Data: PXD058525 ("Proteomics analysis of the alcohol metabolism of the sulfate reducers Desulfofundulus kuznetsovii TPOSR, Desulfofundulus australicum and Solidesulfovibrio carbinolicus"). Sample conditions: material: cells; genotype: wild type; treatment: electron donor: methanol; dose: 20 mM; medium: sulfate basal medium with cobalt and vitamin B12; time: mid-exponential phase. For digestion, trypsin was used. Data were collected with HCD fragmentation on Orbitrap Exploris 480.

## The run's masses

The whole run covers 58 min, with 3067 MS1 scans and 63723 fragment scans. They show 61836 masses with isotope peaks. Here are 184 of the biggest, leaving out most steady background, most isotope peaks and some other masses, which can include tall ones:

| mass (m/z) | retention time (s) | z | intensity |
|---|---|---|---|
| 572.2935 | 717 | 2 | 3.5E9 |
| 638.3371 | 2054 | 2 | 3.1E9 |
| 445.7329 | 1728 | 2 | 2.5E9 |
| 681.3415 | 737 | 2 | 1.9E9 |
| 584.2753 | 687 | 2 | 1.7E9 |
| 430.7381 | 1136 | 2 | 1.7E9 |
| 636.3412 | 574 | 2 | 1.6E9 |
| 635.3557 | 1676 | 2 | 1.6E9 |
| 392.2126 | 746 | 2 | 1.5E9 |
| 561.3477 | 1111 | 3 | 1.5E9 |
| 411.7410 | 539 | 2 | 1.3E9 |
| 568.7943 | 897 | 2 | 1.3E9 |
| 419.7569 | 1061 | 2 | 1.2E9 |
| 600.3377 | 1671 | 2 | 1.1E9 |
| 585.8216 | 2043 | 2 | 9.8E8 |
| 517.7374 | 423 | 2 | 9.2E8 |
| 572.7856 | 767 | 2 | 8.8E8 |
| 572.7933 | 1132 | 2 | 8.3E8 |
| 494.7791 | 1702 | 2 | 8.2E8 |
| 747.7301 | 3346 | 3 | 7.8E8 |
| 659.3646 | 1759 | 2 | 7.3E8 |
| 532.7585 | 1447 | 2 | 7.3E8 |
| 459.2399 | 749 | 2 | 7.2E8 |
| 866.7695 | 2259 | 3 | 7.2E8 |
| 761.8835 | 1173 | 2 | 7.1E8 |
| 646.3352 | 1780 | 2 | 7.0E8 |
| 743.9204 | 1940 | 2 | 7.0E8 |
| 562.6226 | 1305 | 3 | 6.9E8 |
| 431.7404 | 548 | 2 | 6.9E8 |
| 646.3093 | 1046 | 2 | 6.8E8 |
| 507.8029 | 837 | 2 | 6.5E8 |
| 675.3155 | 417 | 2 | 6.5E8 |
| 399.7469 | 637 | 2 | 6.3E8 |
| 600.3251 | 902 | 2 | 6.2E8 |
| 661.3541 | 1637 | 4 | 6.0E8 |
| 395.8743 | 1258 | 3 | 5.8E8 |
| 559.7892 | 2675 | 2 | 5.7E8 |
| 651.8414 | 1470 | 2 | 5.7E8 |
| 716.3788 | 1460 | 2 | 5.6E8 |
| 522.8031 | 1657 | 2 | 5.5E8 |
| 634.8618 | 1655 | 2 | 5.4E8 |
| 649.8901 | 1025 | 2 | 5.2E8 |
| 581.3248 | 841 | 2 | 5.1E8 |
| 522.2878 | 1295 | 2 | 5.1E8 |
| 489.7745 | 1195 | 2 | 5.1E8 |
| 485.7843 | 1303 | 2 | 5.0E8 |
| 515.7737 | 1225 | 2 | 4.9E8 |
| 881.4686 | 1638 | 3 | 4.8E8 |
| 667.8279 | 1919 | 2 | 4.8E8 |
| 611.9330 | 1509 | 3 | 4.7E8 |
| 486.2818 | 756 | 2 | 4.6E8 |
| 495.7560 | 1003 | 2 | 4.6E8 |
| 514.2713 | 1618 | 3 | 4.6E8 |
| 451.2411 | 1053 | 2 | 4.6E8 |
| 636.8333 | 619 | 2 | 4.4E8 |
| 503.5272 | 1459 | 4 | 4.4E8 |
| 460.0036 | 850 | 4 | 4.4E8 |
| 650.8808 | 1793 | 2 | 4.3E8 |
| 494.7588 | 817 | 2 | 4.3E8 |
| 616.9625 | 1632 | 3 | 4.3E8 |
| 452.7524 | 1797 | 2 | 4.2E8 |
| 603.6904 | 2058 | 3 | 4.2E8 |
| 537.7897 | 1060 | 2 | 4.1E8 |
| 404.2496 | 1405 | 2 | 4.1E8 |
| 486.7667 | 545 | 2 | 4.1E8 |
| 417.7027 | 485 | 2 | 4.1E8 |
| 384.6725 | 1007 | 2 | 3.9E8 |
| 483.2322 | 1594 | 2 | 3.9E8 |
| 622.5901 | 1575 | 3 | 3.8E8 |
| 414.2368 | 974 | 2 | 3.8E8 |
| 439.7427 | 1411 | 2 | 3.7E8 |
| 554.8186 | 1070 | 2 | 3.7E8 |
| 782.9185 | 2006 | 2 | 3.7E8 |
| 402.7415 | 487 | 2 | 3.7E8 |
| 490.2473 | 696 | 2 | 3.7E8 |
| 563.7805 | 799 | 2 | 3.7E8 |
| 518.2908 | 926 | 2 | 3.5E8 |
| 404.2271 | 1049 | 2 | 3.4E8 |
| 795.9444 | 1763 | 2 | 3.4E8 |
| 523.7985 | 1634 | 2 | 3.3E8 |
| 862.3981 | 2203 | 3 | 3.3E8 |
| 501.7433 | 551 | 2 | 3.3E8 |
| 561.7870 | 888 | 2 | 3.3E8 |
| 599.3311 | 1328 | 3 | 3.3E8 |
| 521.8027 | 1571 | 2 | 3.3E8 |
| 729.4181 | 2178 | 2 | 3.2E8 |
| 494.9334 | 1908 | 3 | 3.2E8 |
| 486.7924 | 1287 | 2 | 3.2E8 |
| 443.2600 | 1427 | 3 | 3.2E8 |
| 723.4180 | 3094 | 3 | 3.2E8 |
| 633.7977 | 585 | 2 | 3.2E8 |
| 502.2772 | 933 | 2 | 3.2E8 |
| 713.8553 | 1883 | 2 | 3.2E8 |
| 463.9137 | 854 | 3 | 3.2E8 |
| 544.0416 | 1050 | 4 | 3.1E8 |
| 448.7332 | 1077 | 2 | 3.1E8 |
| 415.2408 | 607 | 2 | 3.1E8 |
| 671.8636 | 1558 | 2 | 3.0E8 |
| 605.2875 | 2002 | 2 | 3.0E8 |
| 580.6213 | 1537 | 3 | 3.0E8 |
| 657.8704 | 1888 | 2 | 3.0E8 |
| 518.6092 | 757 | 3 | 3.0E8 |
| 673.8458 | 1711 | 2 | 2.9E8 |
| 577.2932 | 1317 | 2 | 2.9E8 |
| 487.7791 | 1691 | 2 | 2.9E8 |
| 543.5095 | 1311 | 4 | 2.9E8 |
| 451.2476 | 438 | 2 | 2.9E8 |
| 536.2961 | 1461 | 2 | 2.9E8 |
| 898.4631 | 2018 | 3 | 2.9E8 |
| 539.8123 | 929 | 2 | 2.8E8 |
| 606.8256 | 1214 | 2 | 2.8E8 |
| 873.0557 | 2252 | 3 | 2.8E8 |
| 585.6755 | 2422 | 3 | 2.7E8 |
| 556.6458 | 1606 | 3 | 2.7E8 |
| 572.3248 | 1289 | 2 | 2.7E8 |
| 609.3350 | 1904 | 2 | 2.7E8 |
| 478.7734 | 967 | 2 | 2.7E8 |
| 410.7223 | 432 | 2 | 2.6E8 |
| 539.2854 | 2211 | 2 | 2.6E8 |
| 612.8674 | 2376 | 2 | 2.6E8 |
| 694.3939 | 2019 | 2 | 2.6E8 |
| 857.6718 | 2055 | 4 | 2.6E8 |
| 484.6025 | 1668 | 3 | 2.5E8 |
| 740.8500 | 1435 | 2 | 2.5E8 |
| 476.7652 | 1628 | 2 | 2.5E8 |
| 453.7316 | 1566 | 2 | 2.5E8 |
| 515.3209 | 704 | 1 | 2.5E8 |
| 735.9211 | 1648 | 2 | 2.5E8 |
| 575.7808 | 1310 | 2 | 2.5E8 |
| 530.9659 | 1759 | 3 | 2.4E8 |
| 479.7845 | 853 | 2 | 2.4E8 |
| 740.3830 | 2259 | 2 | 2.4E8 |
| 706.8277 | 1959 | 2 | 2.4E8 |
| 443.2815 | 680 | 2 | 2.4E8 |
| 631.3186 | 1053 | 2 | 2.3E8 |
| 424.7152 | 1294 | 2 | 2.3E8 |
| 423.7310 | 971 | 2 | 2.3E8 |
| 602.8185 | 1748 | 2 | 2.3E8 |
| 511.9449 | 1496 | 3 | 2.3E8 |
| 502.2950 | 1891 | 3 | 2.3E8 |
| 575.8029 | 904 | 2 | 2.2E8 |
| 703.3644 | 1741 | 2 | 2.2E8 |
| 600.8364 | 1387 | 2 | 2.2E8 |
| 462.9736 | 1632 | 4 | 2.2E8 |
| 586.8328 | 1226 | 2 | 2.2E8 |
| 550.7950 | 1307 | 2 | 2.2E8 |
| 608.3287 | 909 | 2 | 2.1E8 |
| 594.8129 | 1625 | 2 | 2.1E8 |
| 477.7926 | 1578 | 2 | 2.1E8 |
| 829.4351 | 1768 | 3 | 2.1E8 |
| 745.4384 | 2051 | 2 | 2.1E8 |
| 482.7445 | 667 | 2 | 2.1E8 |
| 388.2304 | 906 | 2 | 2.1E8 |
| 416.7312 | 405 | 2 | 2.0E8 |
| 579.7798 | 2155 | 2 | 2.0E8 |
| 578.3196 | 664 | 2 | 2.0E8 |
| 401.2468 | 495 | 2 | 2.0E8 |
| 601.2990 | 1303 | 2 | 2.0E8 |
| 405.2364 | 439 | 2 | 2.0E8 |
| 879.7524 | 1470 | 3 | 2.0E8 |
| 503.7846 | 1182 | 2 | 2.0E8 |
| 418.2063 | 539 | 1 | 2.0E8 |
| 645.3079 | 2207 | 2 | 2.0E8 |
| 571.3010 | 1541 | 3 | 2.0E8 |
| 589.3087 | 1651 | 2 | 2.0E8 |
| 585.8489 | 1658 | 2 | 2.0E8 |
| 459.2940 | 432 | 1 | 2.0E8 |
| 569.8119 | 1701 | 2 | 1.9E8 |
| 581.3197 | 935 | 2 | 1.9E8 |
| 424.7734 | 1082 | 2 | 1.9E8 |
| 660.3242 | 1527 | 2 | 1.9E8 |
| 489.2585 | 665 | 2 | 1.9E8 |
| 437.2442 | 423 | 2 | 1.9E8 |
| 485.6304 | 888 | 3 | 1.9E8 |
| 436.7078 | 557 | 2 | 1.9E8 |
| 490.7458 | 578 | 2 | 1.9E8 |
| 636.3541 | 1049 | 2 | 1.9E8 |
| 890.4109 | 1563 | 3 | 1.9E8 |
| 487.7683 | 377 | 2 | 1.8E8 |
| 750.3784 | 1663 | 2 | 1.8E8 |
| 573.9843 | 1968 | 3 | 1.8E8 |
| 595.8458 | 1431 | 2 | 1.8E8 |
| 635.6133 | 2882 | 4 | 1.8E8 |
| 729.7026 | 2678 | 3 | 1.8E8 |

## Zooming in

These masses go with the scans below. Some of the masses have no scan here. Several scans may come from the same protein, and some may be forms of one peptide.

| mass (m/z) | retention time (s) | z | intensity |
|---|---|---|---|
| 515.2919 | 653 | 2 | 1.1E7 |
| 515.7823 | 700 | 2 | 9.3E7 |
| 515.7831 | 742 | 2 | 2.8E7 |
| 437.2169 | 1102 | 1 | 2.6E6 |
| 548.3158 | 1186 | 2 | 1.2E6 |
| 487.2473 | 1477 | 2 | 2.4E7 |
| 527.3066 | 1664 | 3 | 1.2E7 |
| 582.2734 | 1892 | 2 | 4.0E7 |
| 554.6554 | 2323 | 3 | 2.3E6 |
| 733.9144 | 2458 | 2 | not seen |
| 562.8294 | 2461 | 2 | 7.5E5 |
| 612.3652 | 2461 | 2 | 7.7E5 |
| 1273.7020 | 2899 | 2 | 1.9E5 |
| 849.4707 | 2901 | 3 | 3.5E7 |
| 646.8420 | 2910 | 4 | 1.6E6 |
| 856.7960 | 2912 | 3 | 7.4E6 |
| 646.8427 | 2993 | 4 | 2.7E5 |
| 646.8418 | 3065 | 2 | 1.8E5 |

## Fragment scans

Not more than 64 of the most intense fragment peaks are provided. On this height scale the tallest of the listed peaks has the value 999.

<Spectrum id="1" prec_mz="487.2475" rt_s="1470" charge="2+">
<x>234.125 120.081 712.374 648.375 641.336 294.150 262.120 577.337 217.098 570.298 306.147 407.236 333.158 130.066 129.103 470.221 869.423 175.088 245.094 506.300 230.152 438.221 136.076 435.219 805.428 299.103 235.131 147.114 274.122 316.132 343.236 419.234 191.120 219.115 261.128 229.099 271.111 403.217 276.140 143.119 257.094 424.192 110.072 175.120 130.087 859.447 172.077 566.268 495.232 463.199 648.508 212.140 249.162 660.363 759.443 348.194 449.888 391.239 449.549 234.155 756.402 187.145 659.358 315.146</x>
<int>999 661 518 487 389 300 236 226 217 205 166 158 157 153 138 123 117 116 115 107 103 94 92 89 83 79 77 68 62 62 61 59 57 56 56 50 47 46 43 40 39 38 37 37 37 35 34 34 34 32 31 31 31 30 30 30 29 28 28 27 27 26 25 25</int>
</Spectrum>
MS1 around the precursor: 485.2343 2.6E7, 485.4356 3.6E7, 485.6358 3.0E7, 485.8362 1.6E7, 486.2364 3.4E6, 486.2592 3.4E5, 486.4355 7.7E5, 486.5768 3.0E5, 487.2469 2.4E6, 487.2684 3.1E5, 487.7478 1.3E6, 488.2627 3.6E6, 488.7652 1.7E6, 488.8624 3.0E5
Candidates, best first:
#1 NFAAYIM(+15.99)K	secure, 99%
Marked peaks: imm(F) 120.081, y1-18 129.103, y1-17 130.087, imm(Y) 136.076, y1 147.114, int. FA-28 191.120, int. FA 219.115, y2-64 230.152, a2 234.125, b2-17 245.094, int. IM(+15.99) 261.128, b2 262.120, y2-18 276.140, y2 294.150, int. AAY 306.147, b3-18 315.146, b3-17 316.132, b3 333.158, y3-64 343.236, int. AYI 348.194, y3 407.236, int. AAYI 419.234, int. YIM(+15.99) 424.192, int. AYIM(+15.99) 495.232, y4-64 506.300, y4 570.298, y5-64 577.337, y5 641.336, y6-64 648.375, y6 712.374, y7 859.447

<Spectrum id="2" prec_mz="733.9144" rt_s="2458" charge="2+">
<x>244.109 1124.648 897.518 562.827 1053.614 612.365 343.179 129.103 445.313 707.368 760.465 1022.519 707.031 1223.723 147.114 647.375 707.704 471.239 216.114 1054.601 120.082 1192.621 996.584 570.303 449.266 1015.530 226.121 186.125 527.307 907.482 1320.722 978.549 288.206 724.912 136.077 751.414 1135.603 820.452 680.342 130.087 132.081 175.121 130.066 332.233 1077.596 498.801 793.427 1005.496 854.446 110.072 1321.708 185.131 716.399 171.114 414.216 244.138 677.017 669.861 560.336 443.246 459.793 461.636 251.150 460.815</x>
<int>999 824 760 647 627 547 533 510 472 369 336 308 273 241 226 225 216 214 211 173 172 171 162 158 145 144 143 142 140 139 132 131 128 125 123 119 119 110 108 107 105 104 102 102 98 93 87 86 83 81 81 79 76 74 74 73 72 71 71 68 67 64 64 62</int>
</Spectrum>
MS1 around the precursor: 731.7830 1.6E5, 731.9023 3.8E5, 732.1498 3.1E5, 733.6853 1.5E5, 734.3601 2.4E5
Candidates, best first:
#1 GWVAGVHLSDLGKK	secure, 99%
Marked peaks: imm(H) 110.072, y1-18 129.103, y1-17 130.087, y1 147.114, int. VA 171.114, int. GK 186.125, a2 216.114, b2 244.109, int. HL 251.150, y3 332.233, b3 343.179, b4 414.216, a5 443.246, y4 445.313, y8(2+) 449.266, b5 471.239, y9(2+) 498.801, y10(2+) 527.307, y5 560.336, y11(2+) 562.827, b6 570.303, y12(2+) 612.365, y6 647.375, b7 707.368, p-18(2+) 724.912, y7 760.465, b8 820.452, y8 897.518, b9 907.482, y9 996.584, b10 1022.519, y10 1053.614, y11 1124.648, b11 1135.603, b12 1192.621, y12 1223.723, b13 1320.722

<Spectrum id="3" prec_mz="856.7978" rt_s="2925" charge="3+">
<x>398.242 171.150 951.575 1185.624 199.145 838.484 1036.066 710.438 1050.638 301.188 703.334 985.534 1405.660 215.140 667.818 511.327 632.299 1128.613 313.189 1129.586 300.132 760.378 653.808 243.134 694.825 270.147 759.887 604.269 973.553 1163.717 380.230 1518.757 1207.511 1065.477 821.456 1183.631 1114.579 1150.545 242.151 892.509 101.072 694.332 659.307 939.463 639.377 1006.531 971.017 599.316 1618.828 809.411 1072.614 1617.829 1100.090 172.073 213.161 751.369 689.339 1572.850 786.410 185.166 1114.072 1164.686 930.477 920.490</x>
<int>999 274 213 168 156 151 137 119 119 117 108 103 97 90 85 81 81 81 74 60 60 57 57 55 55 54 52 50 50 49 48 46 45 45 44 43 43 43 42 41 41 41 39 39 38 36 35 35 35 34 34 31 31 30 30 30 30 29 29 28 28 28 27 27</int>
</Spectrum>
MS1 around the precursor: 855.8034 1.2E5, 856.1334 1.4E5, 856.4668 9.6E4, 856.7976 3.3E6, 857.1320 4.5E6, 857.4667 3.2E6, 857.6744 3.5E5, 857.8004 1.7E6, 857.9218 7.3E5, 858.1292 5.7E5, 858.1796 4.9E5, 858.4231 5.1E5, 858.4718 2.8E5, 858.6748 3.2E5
Candidates, best first:
#1 VVNGQTGEVLEDAALVLQAQLPPGK and a sodium ion in place of a proton (+21.982 Da), position not fixed by the fragments	probable, 90%
Marked peaks: imm(Q) 101.072, a2 171.150, int. NG 172.073, int. VL-28 185.166, b2 199.145, int. VL 213.161, int. LQ 242.151, int. NGQ 300.132, y3 301.188, b3 313.189, y4-18 380.230, y4 398.242, y5 511.327, b6 599.316, y6 639.377, y7 710.438, y15(2+) 786.410, y8-17 821.456, y8 838.484, y17(2+) 892.509, y9 951.575, y19(2+) 985.534, y20(2+) 1036.066, y10 1050.638, y21(2+) 1100.090, y22(2+) 1128.613, y11 1163.717, y23(2+) 1185.624, b14 1405.660, b15 1518.757, b16 1617.829, b16+i 1618.828

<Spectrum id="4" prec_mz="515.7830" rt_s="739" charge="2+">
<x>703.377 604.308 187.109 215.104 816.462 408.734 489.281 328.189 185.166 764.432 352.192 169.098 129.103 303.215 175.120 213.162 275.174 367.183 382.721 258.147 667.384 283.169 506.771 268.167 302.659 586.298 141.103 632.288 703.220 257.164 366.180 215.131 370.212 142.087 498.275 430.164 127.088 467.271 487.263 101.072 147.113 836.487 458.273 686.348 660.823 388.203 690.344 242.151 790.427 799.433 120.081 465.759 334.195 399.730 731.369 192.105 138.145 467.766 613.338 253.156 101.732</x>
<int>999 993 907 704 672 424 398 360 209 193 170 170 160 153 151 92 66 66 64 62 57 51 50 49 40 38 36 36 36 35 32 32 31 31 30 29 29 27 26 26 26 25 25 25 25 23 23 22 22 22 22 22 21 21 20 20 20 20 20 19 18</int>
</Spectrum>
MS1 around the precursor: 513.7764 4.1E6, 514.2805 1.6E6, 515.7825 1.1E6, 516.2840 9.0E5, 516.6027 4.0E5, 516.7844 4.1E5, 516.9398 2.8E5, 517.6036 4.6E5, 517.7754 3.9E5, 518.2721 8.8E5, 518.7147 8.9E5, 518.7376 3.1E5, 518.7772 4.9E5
Candidates, best first:
#1 DVLVN(+0.98)GEKR	secure, 99%
Marked peaks: y1 175.120, int. VL-28 185.166, a2 187.109, int. VL 213.162, b2 215.104, int. EK 258.147, y5(2+) 302.659, y2 303.215, b3 328.189, y6(2+) 352.192, y7-18(2+) 399.730, y7(2+) 408.734, y8(2+) 458.273, y4 489.281, y5-18 586.298, y5 604.308, y6-17 686.348, y6 703.377, y7-17 799.433, y7 816.462

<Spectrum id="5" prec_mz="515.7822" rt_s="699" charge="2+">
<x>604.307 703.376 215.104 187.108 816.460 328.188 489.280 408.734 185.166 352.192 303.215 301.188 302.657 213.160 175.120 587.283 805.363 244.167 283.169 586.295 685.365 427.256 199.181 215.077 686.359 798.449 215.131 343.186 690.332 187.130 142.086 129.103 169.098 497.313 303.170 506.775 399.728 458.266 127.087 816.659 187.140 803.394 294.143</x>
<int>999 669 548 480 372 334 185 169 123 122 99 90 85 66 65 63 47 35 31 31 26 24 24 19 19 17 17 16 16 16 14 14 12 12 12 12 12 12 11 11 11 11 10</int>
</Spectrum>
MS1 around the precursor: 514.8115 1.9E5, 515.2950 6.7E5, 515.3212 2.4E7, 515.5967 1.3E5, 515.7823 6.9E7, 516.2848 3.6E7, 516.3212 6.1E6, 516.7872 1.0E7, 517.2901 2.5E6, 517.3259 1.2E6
Same precursor as scan 4. Recurring here: scan 4's y4, y5, y5(2+), y6, y6(2+), y7, y7(2+) and y8(2+).
Candidates, best first:
#1 DVLVN(+0.98)GEKR	secure, 99%
Marked peaks: y1 175.120, int. VL-28 185.166, a2 187.108, int. VL 213.160, b2 215.104, y5-17(2+) 294.143, y5(2+) 302.657, y2 303.215, b3 328.188, y6-18(2+) 343.186, y6(2+) 352.192, y7-18(2+) 399.728, y7(2+) 408.734, b4 427.256, y8(2+) 458.266, y4 489.280, p-18(2+) 506.775, y5-18 586.295, y5-17 587.283, y5 604.307, y6-18 685.365, y6 703.376, y7-18 798.449, y7 816.460

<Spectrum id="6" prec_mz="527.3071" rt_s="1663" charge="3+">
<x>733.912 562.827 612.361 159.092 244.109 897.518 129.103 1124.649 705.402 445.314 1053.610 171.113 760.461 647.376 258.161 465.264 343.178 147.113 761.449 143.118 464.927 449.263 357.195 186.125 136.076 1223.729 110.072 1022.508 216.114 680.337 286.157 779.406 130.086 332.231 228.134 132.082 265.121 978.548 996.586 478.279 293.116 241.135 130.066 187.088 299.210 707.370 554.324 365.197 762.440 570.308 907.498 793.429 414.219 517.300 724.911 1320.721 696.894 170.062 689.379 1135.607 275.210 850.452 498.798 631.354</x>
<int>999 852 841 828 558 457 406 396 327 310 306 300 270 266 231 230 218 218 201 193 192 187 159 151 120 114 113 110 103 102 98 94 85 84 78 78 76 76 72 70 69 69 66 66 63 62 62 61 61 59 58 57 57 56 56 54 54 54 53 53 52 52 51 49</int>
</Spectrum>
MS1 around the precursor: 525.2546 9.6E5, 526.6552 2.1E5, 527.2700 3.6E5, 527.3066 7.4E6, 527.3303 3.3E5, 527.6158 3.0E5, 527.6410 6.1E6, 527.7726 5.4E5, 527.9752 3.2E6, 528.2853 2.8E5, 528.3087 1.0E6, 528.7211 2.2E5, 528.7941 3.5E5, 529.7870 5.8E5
Compared with scan 2, the neutral mass is about 113.09 Da heavier. Recurring here: that scan's y8, y8(2+), y9, y9(2+), y10, y11, y11(2+) and y12(2+). Shifted by that mass: that scan's b2 to 357.195 (b3 here).
Candidates, best first:
#1 IGWVAGVHLSDLGKK	secure, 99%
Marked peaks: imm(H) 110.072, y1-18 129.103, y1-17 130.086, a2 143.118, y1 147.113, imm(W) 159.092, b2 171.113, int. GK 186.125, int. GW-28 216.114, int. VAG 228.134, int. GW 244.109, int. WV-28 258.161, y2 275.210, int. WV 286.157, int. LGK 299.210, y3 332.231, int. GWV 343.178, b3 357.195, int. AGVH 365.197, int. GWVA 414.219, y4 445.314, y8(2+) 449.263, y9(2+) 498.798, y11(2+) 562.827, y12(2+) 612.361, y6 647.376, y13-17(2+) 696.894, y13(2+) 705.402, y14-18(2+) 724.911, y14(2+) 733.912, y7 760.461, y8 897.518, y9 996.586, y10 1053.610, y11 1124.649

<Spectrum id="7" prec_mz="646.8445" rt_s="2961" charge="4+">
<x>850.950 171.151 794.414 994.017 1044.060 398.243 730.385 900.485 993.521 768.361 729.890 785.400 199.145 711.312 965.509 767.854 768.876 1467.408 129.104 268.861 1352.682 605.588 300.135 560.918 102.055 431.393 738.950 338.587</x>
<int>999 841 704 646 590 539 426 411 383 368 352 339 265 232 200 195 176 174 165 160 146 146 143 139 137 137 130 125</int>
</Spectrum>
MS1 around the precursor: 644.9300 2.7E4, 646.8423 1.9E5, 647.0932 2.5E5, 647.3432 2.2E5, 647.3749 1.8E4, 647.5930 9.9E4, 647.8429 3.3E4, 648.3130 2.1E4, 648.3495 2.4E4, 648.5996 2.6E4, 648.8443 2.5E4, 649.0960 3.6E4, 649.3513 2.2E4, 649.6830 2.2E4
Candidates, best first:
#1 VVNGQTGEVLEDAALVLQAQLPPGK with a potassium ion in place of a proton (+37.956 Da) (unlocalised)	uncertain, 40%
Marked peaks: imm(E) 102.055, y1-18 129.104, a2 171.151, b2 199.145, y4 398.243, y14(2+) 729.890, y14(2+)+i 730.385, b8-17 768.361, y15-18(2+) 785.400, y15(2+) 794.414, y16(2+) 850.950, y17(2+) 900.485, y19(2+) 993.521, y19(2+)+i 994.017, y20(2+) 1044.060

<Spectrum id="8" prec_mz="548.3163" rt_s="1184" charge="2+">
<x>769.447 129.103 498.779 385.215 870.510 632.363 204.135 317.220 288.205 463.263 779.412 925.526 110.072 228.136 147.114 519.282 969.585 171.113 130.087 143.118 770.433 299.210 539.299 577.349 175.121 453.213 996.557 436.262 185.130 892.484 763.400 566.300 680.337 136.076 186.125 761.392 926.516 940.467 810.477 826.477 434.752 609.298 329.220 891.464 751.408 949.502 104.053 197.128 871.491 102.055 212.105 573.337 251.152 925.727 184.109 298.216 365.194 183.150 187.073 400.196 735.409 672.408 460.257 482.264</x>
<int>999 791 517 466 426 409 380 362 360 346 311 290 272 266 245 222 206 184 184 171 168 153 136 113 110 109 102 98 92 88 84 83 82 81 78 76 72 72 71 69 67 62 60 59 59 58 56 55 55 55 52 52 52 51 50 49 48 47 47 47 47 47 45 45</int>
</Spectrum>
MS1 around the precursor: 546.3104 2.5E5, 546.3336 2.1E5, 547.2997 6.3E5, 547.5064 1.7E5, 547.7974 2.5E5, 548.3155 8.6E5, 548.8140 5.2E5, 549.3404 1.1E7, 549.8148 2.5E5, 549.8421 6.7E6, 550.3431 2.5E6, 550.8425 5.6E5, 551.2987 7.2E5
Candidates, best first:
#1 VAGVHLSDLGK	secure, 99%
Marked peaks: imm(H) 110.072, y1-18 129.103, y1-17 130.087, a2 143.118, y1 147.114, b2 171.113, y2-18 186.125, y2 204.135, b3 228.136, int. HL 251.152, y3-18 299.210, y3 317.220, int. AGVH 365.194, y7(2+) 385.215, y8(2+) 434.752, int. HLSD 453.213, y9(2+) 463.263, y10(2+) 498.779, y5 519.282, p-18(2+) 539.299, b6 577.349, y6 632.363, y7-18 751.408, b8-18 761.392, b8 779.412, b9 892.484, y9 925.526, b10 949.502, y10 996.557

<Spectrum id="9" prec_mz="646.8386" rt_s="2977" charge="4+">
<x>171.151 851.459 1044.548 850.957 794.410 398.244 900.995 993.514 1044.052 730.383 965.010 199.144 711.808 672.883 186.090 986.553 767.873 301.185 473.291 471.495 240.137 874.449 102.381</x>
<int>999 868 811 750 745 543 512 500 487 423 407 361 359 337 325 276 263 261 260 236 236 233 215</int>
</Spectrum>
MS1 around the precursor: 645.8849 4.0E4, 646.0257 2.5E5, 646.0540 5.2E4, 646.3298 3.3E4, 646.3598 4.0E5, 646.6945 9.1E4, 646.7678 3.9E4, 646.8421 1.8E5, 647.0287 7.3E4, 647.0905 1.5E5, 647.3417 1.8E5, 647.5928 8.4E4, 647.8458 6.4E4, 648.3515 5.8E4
Candidates, best first:
#1 VVNGQTGEVLEDAALVLQAQLPPGK + a calcium ion in place of two protons (+37.947 Da) (site open)	uncertain, 40%
Marked peaks: a2 171.151, int. GQ 186.090, b2 199.144, y3 301.185, y4 398.244, y15(2+) 794.410, y16(2+) 850.957, y16(2+)+i 851.459, y18(2+) 965.010, y19(2+) 993.514, y20(2+) 1044.052, y20(2+)+i 1044.548

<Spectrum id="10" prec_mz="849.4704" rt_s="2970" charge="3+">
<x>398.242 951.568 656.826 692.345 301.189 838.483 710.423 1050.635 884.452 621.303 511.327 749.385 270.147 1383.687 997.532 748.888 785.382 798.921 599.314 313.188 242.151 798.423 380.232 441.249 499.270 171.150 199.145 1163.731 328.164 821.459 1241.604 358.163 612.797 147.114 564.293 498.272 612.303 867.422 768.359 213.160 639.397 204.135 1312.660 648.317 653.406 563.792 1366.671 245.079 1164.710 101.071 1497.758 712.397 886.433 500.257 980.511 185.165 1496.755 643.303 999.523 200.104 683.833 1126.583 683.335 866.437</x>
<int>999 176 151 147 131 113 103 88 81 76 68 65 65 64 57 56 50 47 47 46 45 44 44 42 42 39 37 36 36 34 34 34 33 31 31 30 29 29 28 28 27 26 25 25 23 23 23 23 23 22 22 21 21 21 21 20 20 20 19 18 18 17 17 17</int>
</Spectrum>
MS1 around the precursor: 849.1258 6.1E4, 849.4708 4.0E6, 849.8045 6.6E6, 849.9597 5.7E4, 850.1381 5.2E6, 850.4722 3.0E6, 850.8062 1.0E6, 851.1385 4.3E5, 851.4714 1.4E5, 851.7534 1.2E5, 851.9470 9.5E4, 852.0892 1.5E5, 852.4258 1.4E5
Compared with scan 3, the neutral mass is about 21.98 Da lighter. Recurring here: scan 3's y3, y4, y5, y7, y8, y9, y10 and y11. Shifted by that mass: that scan's b14 to 1383.687, b15 to 1496.755.
Candidates, best first:
#1 VVNGQTGEVLEDAALVLQAQLPPGK	secure, 99%
Marked peaks: imm(Q) 101.071, y1 147.114, a2 171.150, int. VL-28 185.165, b2 199.145, int. QA 200.104, y2 204.135, int. VL 213.160, int. LQ 242.151, int. ED 245.079, y3 301.189, b3 313.188, int. QAQ 328.164, int. LED 358.163, y4-18 380.232, y4 398.242, int. LQAQ 441.249, b5 498.272, y5 511.327, b6 599.314, y13(2+) 653.406, y7 710.423, b8-17 768.359, b8 785.382, y8-17 821.459, y8 838.483, b9-18 866.437, b9-17 867.422, b9 884.452, y9 951.568, b10-17 980.511, b10 997.532, y10 1050.635, b11 1126.583, y11 1163.731, b12 1241.604, b13 1312.660, b14-17 1366.671, b14 1383.687, b15 1496.755, b15+i 1497.758

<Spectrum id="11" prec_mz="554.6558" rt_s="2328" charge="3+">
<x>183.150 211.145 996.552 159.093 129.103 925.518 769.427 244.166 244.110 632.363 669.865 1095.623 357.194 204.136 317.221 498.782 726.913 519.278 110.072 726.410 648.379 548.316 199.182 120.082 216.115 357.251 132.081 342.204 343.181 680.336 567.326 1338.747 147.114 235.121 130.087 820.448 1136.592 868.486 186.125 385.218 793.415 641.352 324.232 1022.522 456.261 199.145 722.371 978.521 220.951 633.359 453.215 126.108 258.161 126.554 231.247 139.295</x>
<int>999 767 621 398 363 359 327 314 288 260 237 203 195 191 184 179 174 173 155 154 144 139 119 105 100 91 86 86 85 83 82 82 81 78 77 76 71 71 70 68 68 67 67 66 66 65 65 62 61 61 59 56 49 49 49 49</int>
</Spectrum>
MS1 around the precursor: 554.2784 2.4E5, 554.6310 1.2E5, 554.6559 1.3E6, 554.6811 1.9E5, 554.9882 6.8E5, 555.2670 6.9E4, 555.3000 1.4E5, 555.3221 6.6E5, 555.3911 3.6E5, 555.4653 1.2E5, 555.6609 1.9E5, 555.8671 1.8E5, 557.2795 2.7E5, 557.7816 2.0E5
Against scan 8, the neutral mass is about 566.33 Da heavier. Recurring here: scan 8's y2, y3, y5, y6, y7(2+), y9, y10 and y10(2+).
Candidates, best first:
#1 PLIGWVAGVHLSDLGK	secure, 99%
Marked peaks: imm(H) 110.072, y1-18 129.103, y1-17 130.087, y1 147.114, imm(W) 159.093, a2 183.150, y2-18 186.125, y2 204.136, b2 211.145, int. GW-28 216.115, int. GW 244.110, y3 317.221, b3 324.232, int. GWV 343.181, int. IGW 357.194, y7(2+) 385.218, int. HLSD 453.215, int. IGWV 456.261, y10(2+) 498.782, y5 519.278, y11(2+) 548.316, b5 567.326, y6 632.363, y12(2+) 641.352, y13(2+) 669.865, y14(2+) 726.410, y14(2+)+i 726.913, y7 769.427, y8 868.486, y9 925.518, y10 996.552, y11 1095.623

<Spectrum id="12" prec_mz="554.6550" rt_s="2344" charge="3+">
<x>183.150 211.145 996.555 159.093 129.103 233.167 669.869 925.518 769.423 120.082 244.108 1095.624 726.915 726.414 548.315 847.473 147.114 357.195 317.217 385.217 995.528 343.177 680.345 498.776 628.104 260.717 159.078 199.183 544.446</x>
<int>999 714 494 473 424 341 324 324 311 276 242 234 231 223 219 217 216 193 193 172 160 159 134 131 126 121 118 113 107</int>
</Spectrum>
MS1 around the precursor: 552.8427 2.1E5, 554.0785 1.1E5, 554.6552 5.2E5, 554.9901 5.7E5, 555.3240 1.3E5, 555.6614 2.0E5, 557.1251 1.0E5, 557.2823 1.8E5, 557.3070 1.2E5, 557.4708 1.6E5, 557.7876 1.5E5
The same precursor as scan 11 and at about the same time. Shared peaks include scan 11's y7(2+), y9, y10, y10(2+), y11, y11(2+), y13(2+) and y14(2+).
Candidates, best first:
#1 PLIGWVAGVHLSDLGK	secure, 99%
Marked peaks: y1-18 129.103, y1 147.114, imm(W) 159.093, a2 183.150, b2 211.145, int. GW 244.108, y3 317.217, int. GWV 343.177, int. IGW 357.195, y7(2+) 385.217, y10(2+) 498.776, y11(2+) 548.315, y13(2+) 669.869, y14(2+) 726.414, y14(2+)+i 726.915, y7 769.423, y9 925.518, y10 996.555, y11 1095.624

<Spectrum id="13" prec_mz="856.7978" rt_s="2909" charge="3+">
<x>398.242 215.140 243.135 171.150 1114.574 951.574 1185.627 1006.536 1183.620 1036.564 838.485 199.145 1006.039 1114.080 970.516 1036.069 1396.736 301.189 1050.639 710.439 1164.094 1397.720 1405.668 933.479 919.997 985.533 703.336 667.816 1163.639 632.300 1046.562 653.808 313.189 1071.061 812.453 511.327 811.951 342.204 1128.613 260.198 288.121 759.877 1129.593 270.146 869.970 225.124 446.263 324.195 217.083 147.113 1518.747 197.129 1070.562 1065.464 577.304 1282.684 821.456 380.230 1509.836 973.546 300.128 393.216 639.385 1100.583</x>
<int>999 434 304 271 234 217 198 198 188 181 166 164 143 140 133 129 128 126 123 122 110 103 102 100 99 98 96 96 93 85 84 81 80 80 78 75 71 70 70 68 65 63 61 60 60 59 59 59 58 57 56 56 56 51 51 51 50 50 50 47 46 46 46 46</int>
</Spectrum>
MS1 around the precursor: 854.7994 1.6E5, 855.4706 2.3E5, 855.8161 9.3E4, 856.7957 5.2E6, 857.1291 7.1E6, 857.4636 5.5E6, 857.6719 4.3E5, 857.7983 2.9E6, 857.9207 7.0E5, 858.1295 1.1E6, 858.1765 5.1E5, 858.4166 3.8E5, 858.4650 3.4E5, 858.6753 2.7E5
The same precursor as scan 3 and at about the same time. Recurring here: scan 3's y6, y8, y9, y10, y19(2+), y20(2+), y22(2+) and y23(2+).
Candidates, best first:
#1 VVNGQTGEVLEDAALVLQAQLPPGK with a sodium ion in place of a proton (+21.982 Da) (unlocalised)	probable, 90%
Marked peaks: y1 147.113, a2 171.150, b2 199.145, int. TGE 288.121, y3 301.189, b3 313.189, int. EVL-18 324.195, int. EVL 342.204, y4-18 380.230, y4 398.242, y5 511.327, y6 639.385, y8-17 821.456, y8 838.485, y9 951.574, y19(2+) 985.533, y20(2+) 1036.069, y20(2+)+i 1036.564, y10 1050.639, y22(2+) 1128.613, y23(2+) 1185.627, b14 1405.668, b15 1518.747

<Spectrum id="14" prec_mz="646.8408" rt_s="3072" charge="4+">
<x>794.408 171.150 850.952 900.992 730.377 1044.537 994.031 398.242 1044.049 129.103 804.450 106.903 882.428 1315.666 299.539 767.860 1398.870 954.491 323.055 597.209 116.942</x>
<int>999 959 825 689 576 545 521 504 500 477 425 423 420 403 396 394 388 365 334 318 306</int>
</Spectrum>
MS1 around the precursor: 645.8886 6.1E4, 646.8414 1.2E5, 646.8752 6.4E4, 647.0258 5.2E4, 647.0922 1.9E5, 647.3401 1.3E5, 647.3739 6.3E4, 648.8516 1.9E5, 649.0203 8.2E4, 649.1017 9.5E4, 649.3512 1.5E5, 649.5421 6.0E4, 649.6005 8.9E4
Candidates, best first:
#1 VVNGQTGEVLEDAALVLQAQLPPGK with a calcium ion in place of two protons (+37.947 Da) (unlocalised)	uncertain, 40%
Marked peaks: y1-18 129.103, a2 171.150, y4 398.242, y15(2+) 794.408, y16(2+) 850.952, y20(2+) 1044.049

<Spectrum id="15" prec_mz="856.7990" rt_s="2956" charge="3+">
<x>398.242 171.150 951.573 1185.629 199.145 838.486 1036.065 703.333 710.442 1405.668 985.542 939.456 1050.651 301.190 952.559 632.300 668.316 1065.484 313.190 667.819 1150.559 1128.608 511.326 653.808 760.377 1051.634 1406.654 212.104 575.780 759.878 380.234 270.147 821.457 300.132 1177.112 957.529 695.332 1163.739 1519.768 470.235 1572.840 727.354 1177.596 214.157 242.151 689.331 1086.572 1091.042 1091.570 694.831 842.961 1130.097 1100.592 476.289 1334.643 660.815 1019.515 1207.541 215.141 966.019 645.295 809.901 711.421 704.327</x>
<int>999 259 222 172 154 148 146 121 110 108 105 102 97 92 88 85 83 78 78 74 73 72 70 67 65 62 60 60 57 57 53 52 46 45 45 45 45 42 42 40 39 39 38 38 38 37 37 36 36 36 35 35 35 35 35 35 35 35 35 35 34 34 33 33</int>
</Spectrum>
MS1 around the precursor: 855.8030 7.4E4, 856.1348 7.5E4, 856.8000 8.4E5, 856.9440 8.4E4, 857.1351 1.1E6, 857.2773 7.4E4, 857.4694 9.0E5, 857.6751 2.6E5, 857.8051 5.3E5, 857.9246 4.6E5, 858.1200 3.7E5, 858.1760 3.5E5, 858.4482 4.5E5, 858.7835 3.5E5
The same precursor as scan 3. A modification may sit on another residue here, which would move the fragments between the two sites. The peaks in common include that scan's y4, y5, y8, y9, y19(2+), y20(2+), y22(2+) and y23(2+).
Candidates, best first:
#1 VVNGQTGEVLEDAALVLQAQLPPGK with a sodium ion in place of a proton (+21.982 Da); the site is not settled	probable, 90%
Marked peaks: a2 171.150, b2 199.145, int. LQ-28 214.157, int. LQ 242.151, int. NGQ 300.132, y3 301.190, b3 313.190, y4-18 380.234, y4 398.242, y9(2+) 476.289, y5 511.326, y8-17 821.457, y8 838.486, y9 951.573, y19(2+) 985.542, b10 1019.515, y20(2+) 1036.065, y22(2+) 1128.608, y23-17(2+) 1177.112, y23(2+) 1185.629, b13 1334.643, b14 1405.668

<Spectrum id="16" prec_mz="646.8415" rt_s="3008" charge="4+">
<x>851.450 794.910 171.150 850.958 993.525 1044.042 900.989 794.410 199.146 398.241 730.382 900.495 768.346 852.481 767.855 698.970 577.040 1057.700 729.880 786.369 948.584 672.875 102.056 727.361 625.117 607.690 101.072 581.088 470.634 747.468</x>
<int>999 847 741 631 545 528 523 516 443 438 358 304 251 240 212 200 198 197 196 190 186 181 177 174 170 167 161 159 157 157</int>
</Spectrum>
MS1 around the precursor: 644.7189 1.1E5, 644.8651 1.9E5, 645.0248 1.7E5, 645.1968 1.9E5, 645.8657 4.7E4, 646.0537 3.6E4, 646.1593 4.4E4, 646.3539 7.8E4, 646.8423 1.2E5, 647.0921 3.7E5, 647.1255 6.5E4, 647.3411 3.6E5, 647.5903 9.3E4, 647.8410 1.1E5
Candidates, best first:
#1 VVNGQTGEVLEDAALVLQAQLPPGK plus a calcium ion in place of two protons (+37.947 Da), site not determined	uncertain, 40%
Marked peaks: imm(Q) 101.072, imm(E) 102.056, a2 171.150, b2 199.146, y4 398.241, y14(2+) 729.880, b8-17 768.346, y15(2+) 794.410, y15(2+)+i 794.910, y16(2+) 850.958, y17(2+) 900.495, y17(2+)+i 900.989, y19(2+) 993.525, y20(2+) 1044.042

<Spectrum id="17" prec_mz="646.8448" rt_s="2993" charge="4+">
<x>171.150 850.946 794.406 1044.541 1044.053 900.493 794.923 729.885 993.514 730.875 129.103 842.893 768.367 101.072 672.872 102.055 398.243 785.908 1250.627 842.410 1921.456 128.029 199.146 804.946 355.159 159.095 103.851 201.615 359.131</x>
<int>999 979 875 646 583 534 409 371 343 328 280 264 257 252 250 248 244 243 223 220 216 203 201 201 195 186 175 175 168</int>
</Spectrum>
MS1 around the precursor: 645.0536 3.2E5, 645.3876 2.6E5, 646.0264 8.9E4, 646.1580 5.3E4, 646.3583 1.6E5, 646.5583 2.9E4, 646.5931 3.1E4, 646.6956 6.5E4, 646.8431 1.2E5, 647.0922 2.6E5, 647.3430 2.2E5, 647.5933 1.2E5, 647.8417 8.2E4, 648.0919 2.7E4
Candidates, best first:
#1 VVNGQTGEVLEDAALVLQAQLPPGK plus a potassium ion in place of a proton (+37.956 Da), site not determined	uncertain, 40%
Marked peaks: imm(Q) 101.072, imm(E) 102.055, y1-18 129.103, a2 171.150, b2 199.146, y4 398.243, y14(2+) 729.885, b8-17 768.367, y15-17(2+) 785.908, y15(2+) 794.406, y16(2+) 850.946, y17(2+) 900.493, y19(2+) 993.514, y20(2+) 1044.053

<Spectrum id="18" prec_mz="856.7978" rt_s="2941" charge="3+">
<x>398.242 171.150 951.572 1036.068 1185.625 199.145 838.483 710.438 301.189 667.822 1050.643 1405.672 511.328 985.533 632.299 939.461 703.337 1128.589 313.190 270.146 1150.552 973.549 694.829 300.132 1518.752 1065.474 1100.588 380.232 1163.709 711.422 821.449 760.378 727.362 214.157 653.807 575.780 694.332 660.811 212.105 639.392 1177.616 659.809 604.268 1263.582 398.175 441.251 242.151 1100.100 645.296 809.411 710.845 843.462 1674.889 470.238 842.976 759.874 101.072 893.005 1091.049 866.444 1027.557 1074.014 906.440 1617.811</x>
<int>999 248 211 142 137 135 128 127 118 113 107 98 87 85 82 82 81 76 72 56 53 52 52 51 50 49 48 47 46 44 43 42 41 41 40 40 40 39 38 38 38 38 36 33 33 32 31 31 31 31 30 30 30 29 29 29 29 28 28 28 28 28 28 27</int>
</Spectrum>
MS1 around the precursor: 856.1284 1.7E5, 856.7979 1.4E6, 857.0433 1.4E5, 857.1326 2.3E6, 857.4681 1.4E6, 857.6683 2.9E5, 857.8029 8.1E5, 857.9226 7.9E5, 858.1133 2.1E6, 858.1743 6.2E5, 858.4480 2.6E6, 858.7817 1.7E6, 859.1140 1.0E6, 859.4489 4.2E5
Same precursor as scan 3 and at about the same time. A modification may sit on another residue here, which would move the fragments between the two sites. Shared peaks include scan 3's y9, y10, y11, y19(2+), y20(2+), y21(2+), y22(2+) and y23(2+).
Candidates, best first:
#1 VVNGQTGEVLEDAALVLQAQLPPGK with a sodium ion in place of a proton (+21.982 Da); the site is not settled	probable, 90%
Marked peaks: imm(Q) 101.072, a2 171.150, b2 199.145, int. LQ-28 214.157, int. LQ 242.151, int. NGQ 300.132, y3 301.189, b3 313.190, y4-18 380.232, y4 398.242, int. LQAQ 441.251, y5 511.328, y6 639.392, y7 710.438, y8-17 821.449, y8 838.483, b9 906.440, y9 951.572, y19(2+) 985.533, y20-17(2+) 1027.557, y20(2+) 1036.068, y10 1050.643, y21(2+) 1100.100, y22(2+) 1128.589, y11 1163.709, y23(2+) 1185.625, b12 1263.582, b14 1405.672, b15 1518.752, b16 1617.811

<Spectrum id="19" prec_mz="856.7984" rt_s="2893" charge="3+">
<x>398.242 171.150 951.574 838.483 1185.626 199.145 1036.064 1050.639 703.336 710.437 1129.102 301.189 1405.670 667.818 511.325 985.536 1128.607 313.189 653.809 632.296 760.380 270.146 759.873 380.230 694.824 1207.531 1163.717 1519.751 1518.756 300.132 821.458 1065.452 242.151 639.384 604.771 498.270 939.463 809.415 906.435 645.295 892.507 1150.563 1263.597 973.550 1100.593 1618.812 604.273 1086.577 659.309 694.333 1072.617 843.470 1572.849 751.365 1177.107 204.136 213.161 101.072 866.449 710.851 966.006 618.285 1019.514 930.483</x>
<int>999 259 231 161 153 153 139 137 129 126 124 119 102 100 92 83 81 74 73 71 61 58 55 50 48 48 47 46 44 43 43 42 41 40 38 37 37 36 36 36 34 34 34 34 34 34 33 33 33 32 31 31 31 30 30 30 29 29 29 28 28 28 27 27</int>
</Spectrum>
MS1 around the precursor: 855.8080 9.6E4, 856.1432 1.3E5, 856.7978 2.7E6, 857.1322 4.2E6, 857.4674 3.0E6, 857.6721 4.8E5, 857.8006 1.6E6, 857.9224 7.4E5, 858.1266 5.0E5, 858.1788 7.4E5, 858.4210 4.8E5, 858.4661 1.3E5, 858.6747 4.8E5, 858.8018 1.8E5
Candidates, best first: unidentified

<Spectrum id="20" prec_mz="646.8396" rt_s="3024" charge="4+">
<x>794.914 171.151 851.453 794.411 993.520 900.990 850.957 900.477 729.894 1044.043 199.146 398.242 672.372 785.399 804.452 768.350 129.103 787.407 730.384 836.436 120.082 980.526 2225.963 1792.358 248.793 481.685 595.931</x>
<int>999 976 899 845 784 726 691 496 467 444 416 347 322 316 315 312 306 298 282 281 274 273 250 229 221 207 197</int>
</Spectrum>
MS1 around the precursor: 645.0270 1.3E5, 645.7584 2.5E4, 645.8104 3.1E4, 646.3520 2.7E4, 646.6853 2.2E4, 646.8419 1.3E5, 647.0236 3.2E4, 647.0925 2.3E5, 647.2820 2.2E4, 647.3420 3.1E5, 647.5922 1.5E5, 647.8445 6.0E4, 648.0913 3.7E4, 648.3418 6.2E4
Candidates, best first:
#1 VVNGQTGEVLEDAALVLQAQLPPGK and a calcium ion in place of two protons (+37.947 Da), position not fixed by the fragments	uncertain, 40%
Marked peaks: y1-18 129.103, a2 171.151, b2 199.146, y4 398.242, y14(2+) 729.894, b8-17 768.350, y15-18(2+) 785.399, y15(2+) 794.411, y15(2+)+i 794.914, y16(2+) 850.957, y16(2+)+i 851.453, y19(2+) 993.520, y20(2+) 1044.043

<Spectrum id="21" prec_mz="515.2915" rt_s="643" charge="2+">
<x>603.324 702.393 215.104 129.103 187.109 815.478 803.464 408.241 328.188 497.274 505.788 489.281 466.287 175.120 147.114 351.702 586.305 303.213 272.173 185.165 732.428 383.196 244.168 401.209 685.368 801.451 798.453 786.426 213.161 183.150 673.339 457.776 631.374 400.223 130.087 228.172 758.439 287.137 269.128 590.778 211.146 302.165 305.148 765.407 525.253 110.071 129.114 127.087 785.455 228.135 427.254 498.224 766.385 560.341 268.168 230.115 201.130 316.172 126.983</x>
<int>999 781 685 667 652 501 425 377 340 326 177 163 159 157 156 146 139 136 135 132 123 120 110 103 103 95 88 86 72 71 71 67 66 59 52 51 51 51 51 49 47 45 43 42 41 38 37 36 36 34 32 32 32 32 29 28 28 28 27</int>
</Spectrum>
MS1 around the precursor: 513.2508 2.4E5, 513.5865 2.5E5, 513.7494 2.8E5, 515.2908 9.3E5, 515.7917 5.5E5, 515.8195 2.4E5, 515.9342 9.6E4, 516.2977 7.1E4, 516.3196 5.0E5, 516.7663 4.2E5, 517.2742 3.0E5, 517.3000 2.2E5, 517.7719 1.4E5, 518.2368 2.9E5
Against scan 5, this peptide measures about 0.98 Da lighter. Shared peaks include scan 5's b2, b3, b4, y1, y2 and y4. Moved by the same mass, divided by the ion's charge: scan 5's y5 to 603.324, y5(2+) to 302.165, y6 to 702.393, y6(2+) to 351.702, y7 to 815.478.
Candidates, best first:
#1 DVLVNGEKR	secure, 99%
Marked peaks: imm(R) 129.114, y1 175.120, int. VL-28 185.165, a2 187.109, int. VL 213.161, b2 215.104, y5(2+) 302.165, y2 303.213, b3 328.188, y6(2+) 351.702, y7(2+) 408.241, b4 427.254, y8(2+) 457.776, y4 489.281, y5 603.324, y6-17 685.368, y6 702.393, y7-17 798.453, y7 815.478

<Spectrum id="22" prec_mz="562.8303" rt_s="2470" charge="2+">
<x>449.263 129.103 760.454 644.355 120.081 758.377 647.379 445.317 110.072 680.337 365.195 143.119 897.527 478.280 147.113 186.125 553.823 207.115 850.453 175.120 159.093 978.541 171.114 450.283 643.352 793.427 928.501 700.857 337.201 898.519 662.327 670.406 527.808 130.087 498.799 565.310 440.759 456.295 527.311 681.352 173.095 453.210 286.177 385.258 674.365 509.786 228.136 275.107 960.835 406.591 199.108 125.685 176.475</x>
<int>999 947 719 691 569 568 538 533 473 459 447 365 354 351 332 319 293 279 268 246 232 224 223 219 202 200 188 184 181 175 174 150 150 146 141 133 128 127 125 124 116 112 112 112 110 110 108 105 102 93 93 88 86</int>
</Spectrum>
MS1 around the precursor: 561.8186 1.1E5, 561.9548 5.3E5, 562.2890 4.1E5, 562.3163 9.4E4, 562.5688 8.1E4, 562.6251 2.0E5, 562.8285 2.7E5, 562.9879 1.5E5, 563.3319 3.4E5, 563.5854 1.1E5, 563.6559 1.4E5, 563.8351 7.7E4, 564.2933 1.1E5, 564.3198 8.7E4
Compared with scan 2, this peptide measures about 342.17 Da lighter. Shared peaks include that scan's y1, y4, y6, y7, y8, y8(2+), y9(2+) and y10(2+). Shifted by that mass: scan 2's b6 to 228.136 (b3 here), b7 to 365.195 (b4 here), b8 to 478.280 (b5 here), b9 to 565.310 (b6 here), b10 to 680.337 (b7 here).
Candidates, best first:
#1 AGVHLSDLGKK	secure, 99%
Marked peaks: imm(H) 110.072, y1-18 129.103, y1-17 130.087, int. LG-28 143.119, y1 147.113, int. LG 171.114, int. GK 186.125, b3 228.136, a4 337.201, b4 365.195, y8-17(2+) 440.759, y4 445.317, y8(2+) 449.263, a5 450.283, int. HLSD 453.210, b5 478.280, y9(2+) 498.799, y10(2+) 527.311, y10(2+)+i 527.808, p-18(2+) 553.823, b6 565.310, y6 647.379, b7-18 662.327, b7 680.337, y7 760.454, b8 793.427, b9 850.453, y8 897.527, b10 978.541

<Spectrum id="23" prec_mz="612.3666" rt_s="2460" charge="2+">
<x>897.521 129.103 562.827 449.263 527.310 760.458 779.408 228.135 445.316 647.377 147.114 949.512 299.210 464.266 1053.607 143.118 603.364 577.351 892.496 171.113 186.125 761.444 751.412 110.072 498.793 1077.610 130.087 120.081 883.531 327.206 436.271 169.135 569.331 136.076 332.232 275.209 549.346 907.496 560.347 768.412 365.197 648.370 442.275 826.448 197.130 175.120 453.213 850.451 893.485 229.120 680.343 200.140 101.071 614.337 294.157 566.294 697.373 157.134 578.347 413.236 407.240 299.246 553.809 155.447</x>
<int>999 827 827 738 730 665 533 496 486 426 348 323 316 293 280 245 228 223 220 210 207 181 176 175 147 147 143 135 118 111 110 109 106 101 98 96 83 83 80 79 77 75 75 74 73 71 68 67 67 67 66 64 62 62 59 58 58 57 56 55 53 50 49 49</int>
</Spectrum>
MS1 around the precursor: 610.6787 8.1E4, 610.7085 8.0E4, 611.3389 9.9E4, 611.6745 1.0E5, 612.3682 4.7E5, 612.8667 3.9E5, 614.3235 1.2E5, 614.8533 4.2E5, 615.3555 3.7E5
Relative to scan 22, the neutral mass is about 99.07 Da heavier. The two peak together, so the shorter may have broken off the longer in the ion source. Recurring here: that scan's y1, y4, y6, y7, y8, y8(2+), y9(2+) and y10(2+). Shifted by that mass: scan 22's b3 to 327.206 (b4 here), b4 to 464.266 (b5 here), b5 to 577.351 (b6 here), b7 to 779.408 (b8 here), b8 to 892.496 (b9 here).
Candidates, best first:
#1 VAGVHLSDLGKK	secure, 99%
Marked peaks: imm(H) 110.072, y1-18 129.103, y1-17 130.087, a2 143.118, y1 147.114, b2 171.113, int. GK 186.125, a3 200.140, b3 228.135, int. DL 229.120, y2 275.209, int. GVH 294.157, a4 299.210, b4 327.206, y3 332.232, int. AGVH 365.197, int. GVHL 407.240, a5 436.271, y4 445.316, y8(2+) 449.263, int. HLSD 453.213, b5 464.266, y9(2+) 498.793, y10(2+) 527.310, y5 560.347, y11(2+) 562.827, b6 577.351, p-18(2+) 603.364, y6 647.377, a8 751.412, y7 760.458, b8 779.408, b9 892.496, y8 897.521, b10 949.512, y10 1053.607, b11 1077.610

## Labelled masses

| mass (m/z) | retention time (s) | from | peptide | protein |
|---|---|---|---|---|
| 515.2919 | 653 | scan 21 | DVLVNGEKR | Uncharacterized protein (A0A4P6HLI5) |
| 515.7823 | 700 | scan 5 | DVLVN(+0.98)GEKR | Uncharacterized protein (A0A4P6HLI5) |
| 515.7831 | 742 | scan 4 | DVLVN(+0.98)GEKR | Uncharacterized protein (A0A4P6HLI5) |
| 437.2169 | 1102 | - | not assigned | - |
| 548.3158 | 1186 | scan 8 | VAGVHLSDLGK | Uncharacterized protein (A0A4P6HLI5) |
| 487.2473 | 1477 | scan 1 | NFAAYIM(+15.99)K | Uncharacterized protein (A0A4P6HLI5) |
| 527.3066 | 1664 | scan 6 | IGWVAGVHLSDLGKK | Uncharacterized protein (A0A4P6HLI5) |
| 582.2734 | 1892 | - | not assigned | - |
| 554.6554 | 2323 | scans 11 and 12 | PLIGWVAGVHLSDLGK | Uncharacterized protein (A0A4P6HLI5) |
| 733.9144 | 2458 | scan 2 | GWVAGVHLSDLGKK | Uncharacterized protein (A0A4P6HLI5) |
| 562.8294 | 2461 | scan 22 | AGVHLSDLGKK | Uncharacterized protein (A0A4P6HLI5) |
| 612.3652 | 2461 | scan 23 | VAGVHLSDLGKK | Uncharacterized protein (A0A4P6HLI5) |
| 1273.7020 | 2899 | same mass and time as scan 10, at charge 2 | VVNGQTGEVLEDAALVLQAQLPPGK | Uncharacterized protein (A0A4P6HLI5) |
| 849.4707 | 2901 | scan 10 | VVNGQTGEVLEDAALVLQAQLPPGK | Uncharacterized protein (A0A4P6HLI5) |
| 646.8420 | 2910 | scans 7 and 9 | VVNGQTGEVLEDAALVLQAQLPPGK and a calcium ion in place of two protons (+37.947 Da), position not fixed by the fragments (only a guess) | Uncharacterized protein (A0A4P6HLI5), if the peptide is right |
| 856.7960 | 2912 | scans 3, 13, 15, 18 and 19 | VVNGQTGEVLEDAALVLQAQLPPGK, carrying a sodium ion in place of a proton (+21.982 Da) at an undetermined site | Uncharacterized protein (A0A4P6HLI5) |
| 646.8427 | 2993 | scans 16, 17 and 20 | VVNGQTGEVLEDAALVLQAQLPPGK with a calcium ion in place of two protons (+37.947 Da) (unlocalised) (only a guess) | Uncharacterized protein (A0A4P6HLI5), if the peptide is right |
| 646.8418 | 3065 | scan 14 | VVNGQTGEVLEDAALVLQAQLPPGK plus a calcium ion in place of two protons (+37.947 Da), site not determined (only a guess) | Uncharacterized protein (A0A4P6HLI5), if the peptide is right |

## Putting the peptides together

- Scans 1, 2, 3, 4, 5, 6, 8, 10, 11, 12, 13, 15, 18, 21, 22 and 23: 9 peptides of Uncharacterized protein (C3Y92_01315, A0A4P6HLI5, Solidesulfovibrio carbinolicus). These scans cover residues 123-139, 143-167 and 196-212 of its 333 residues. Scans 7, 9, 14, 16, 17 and 20 may belong here too.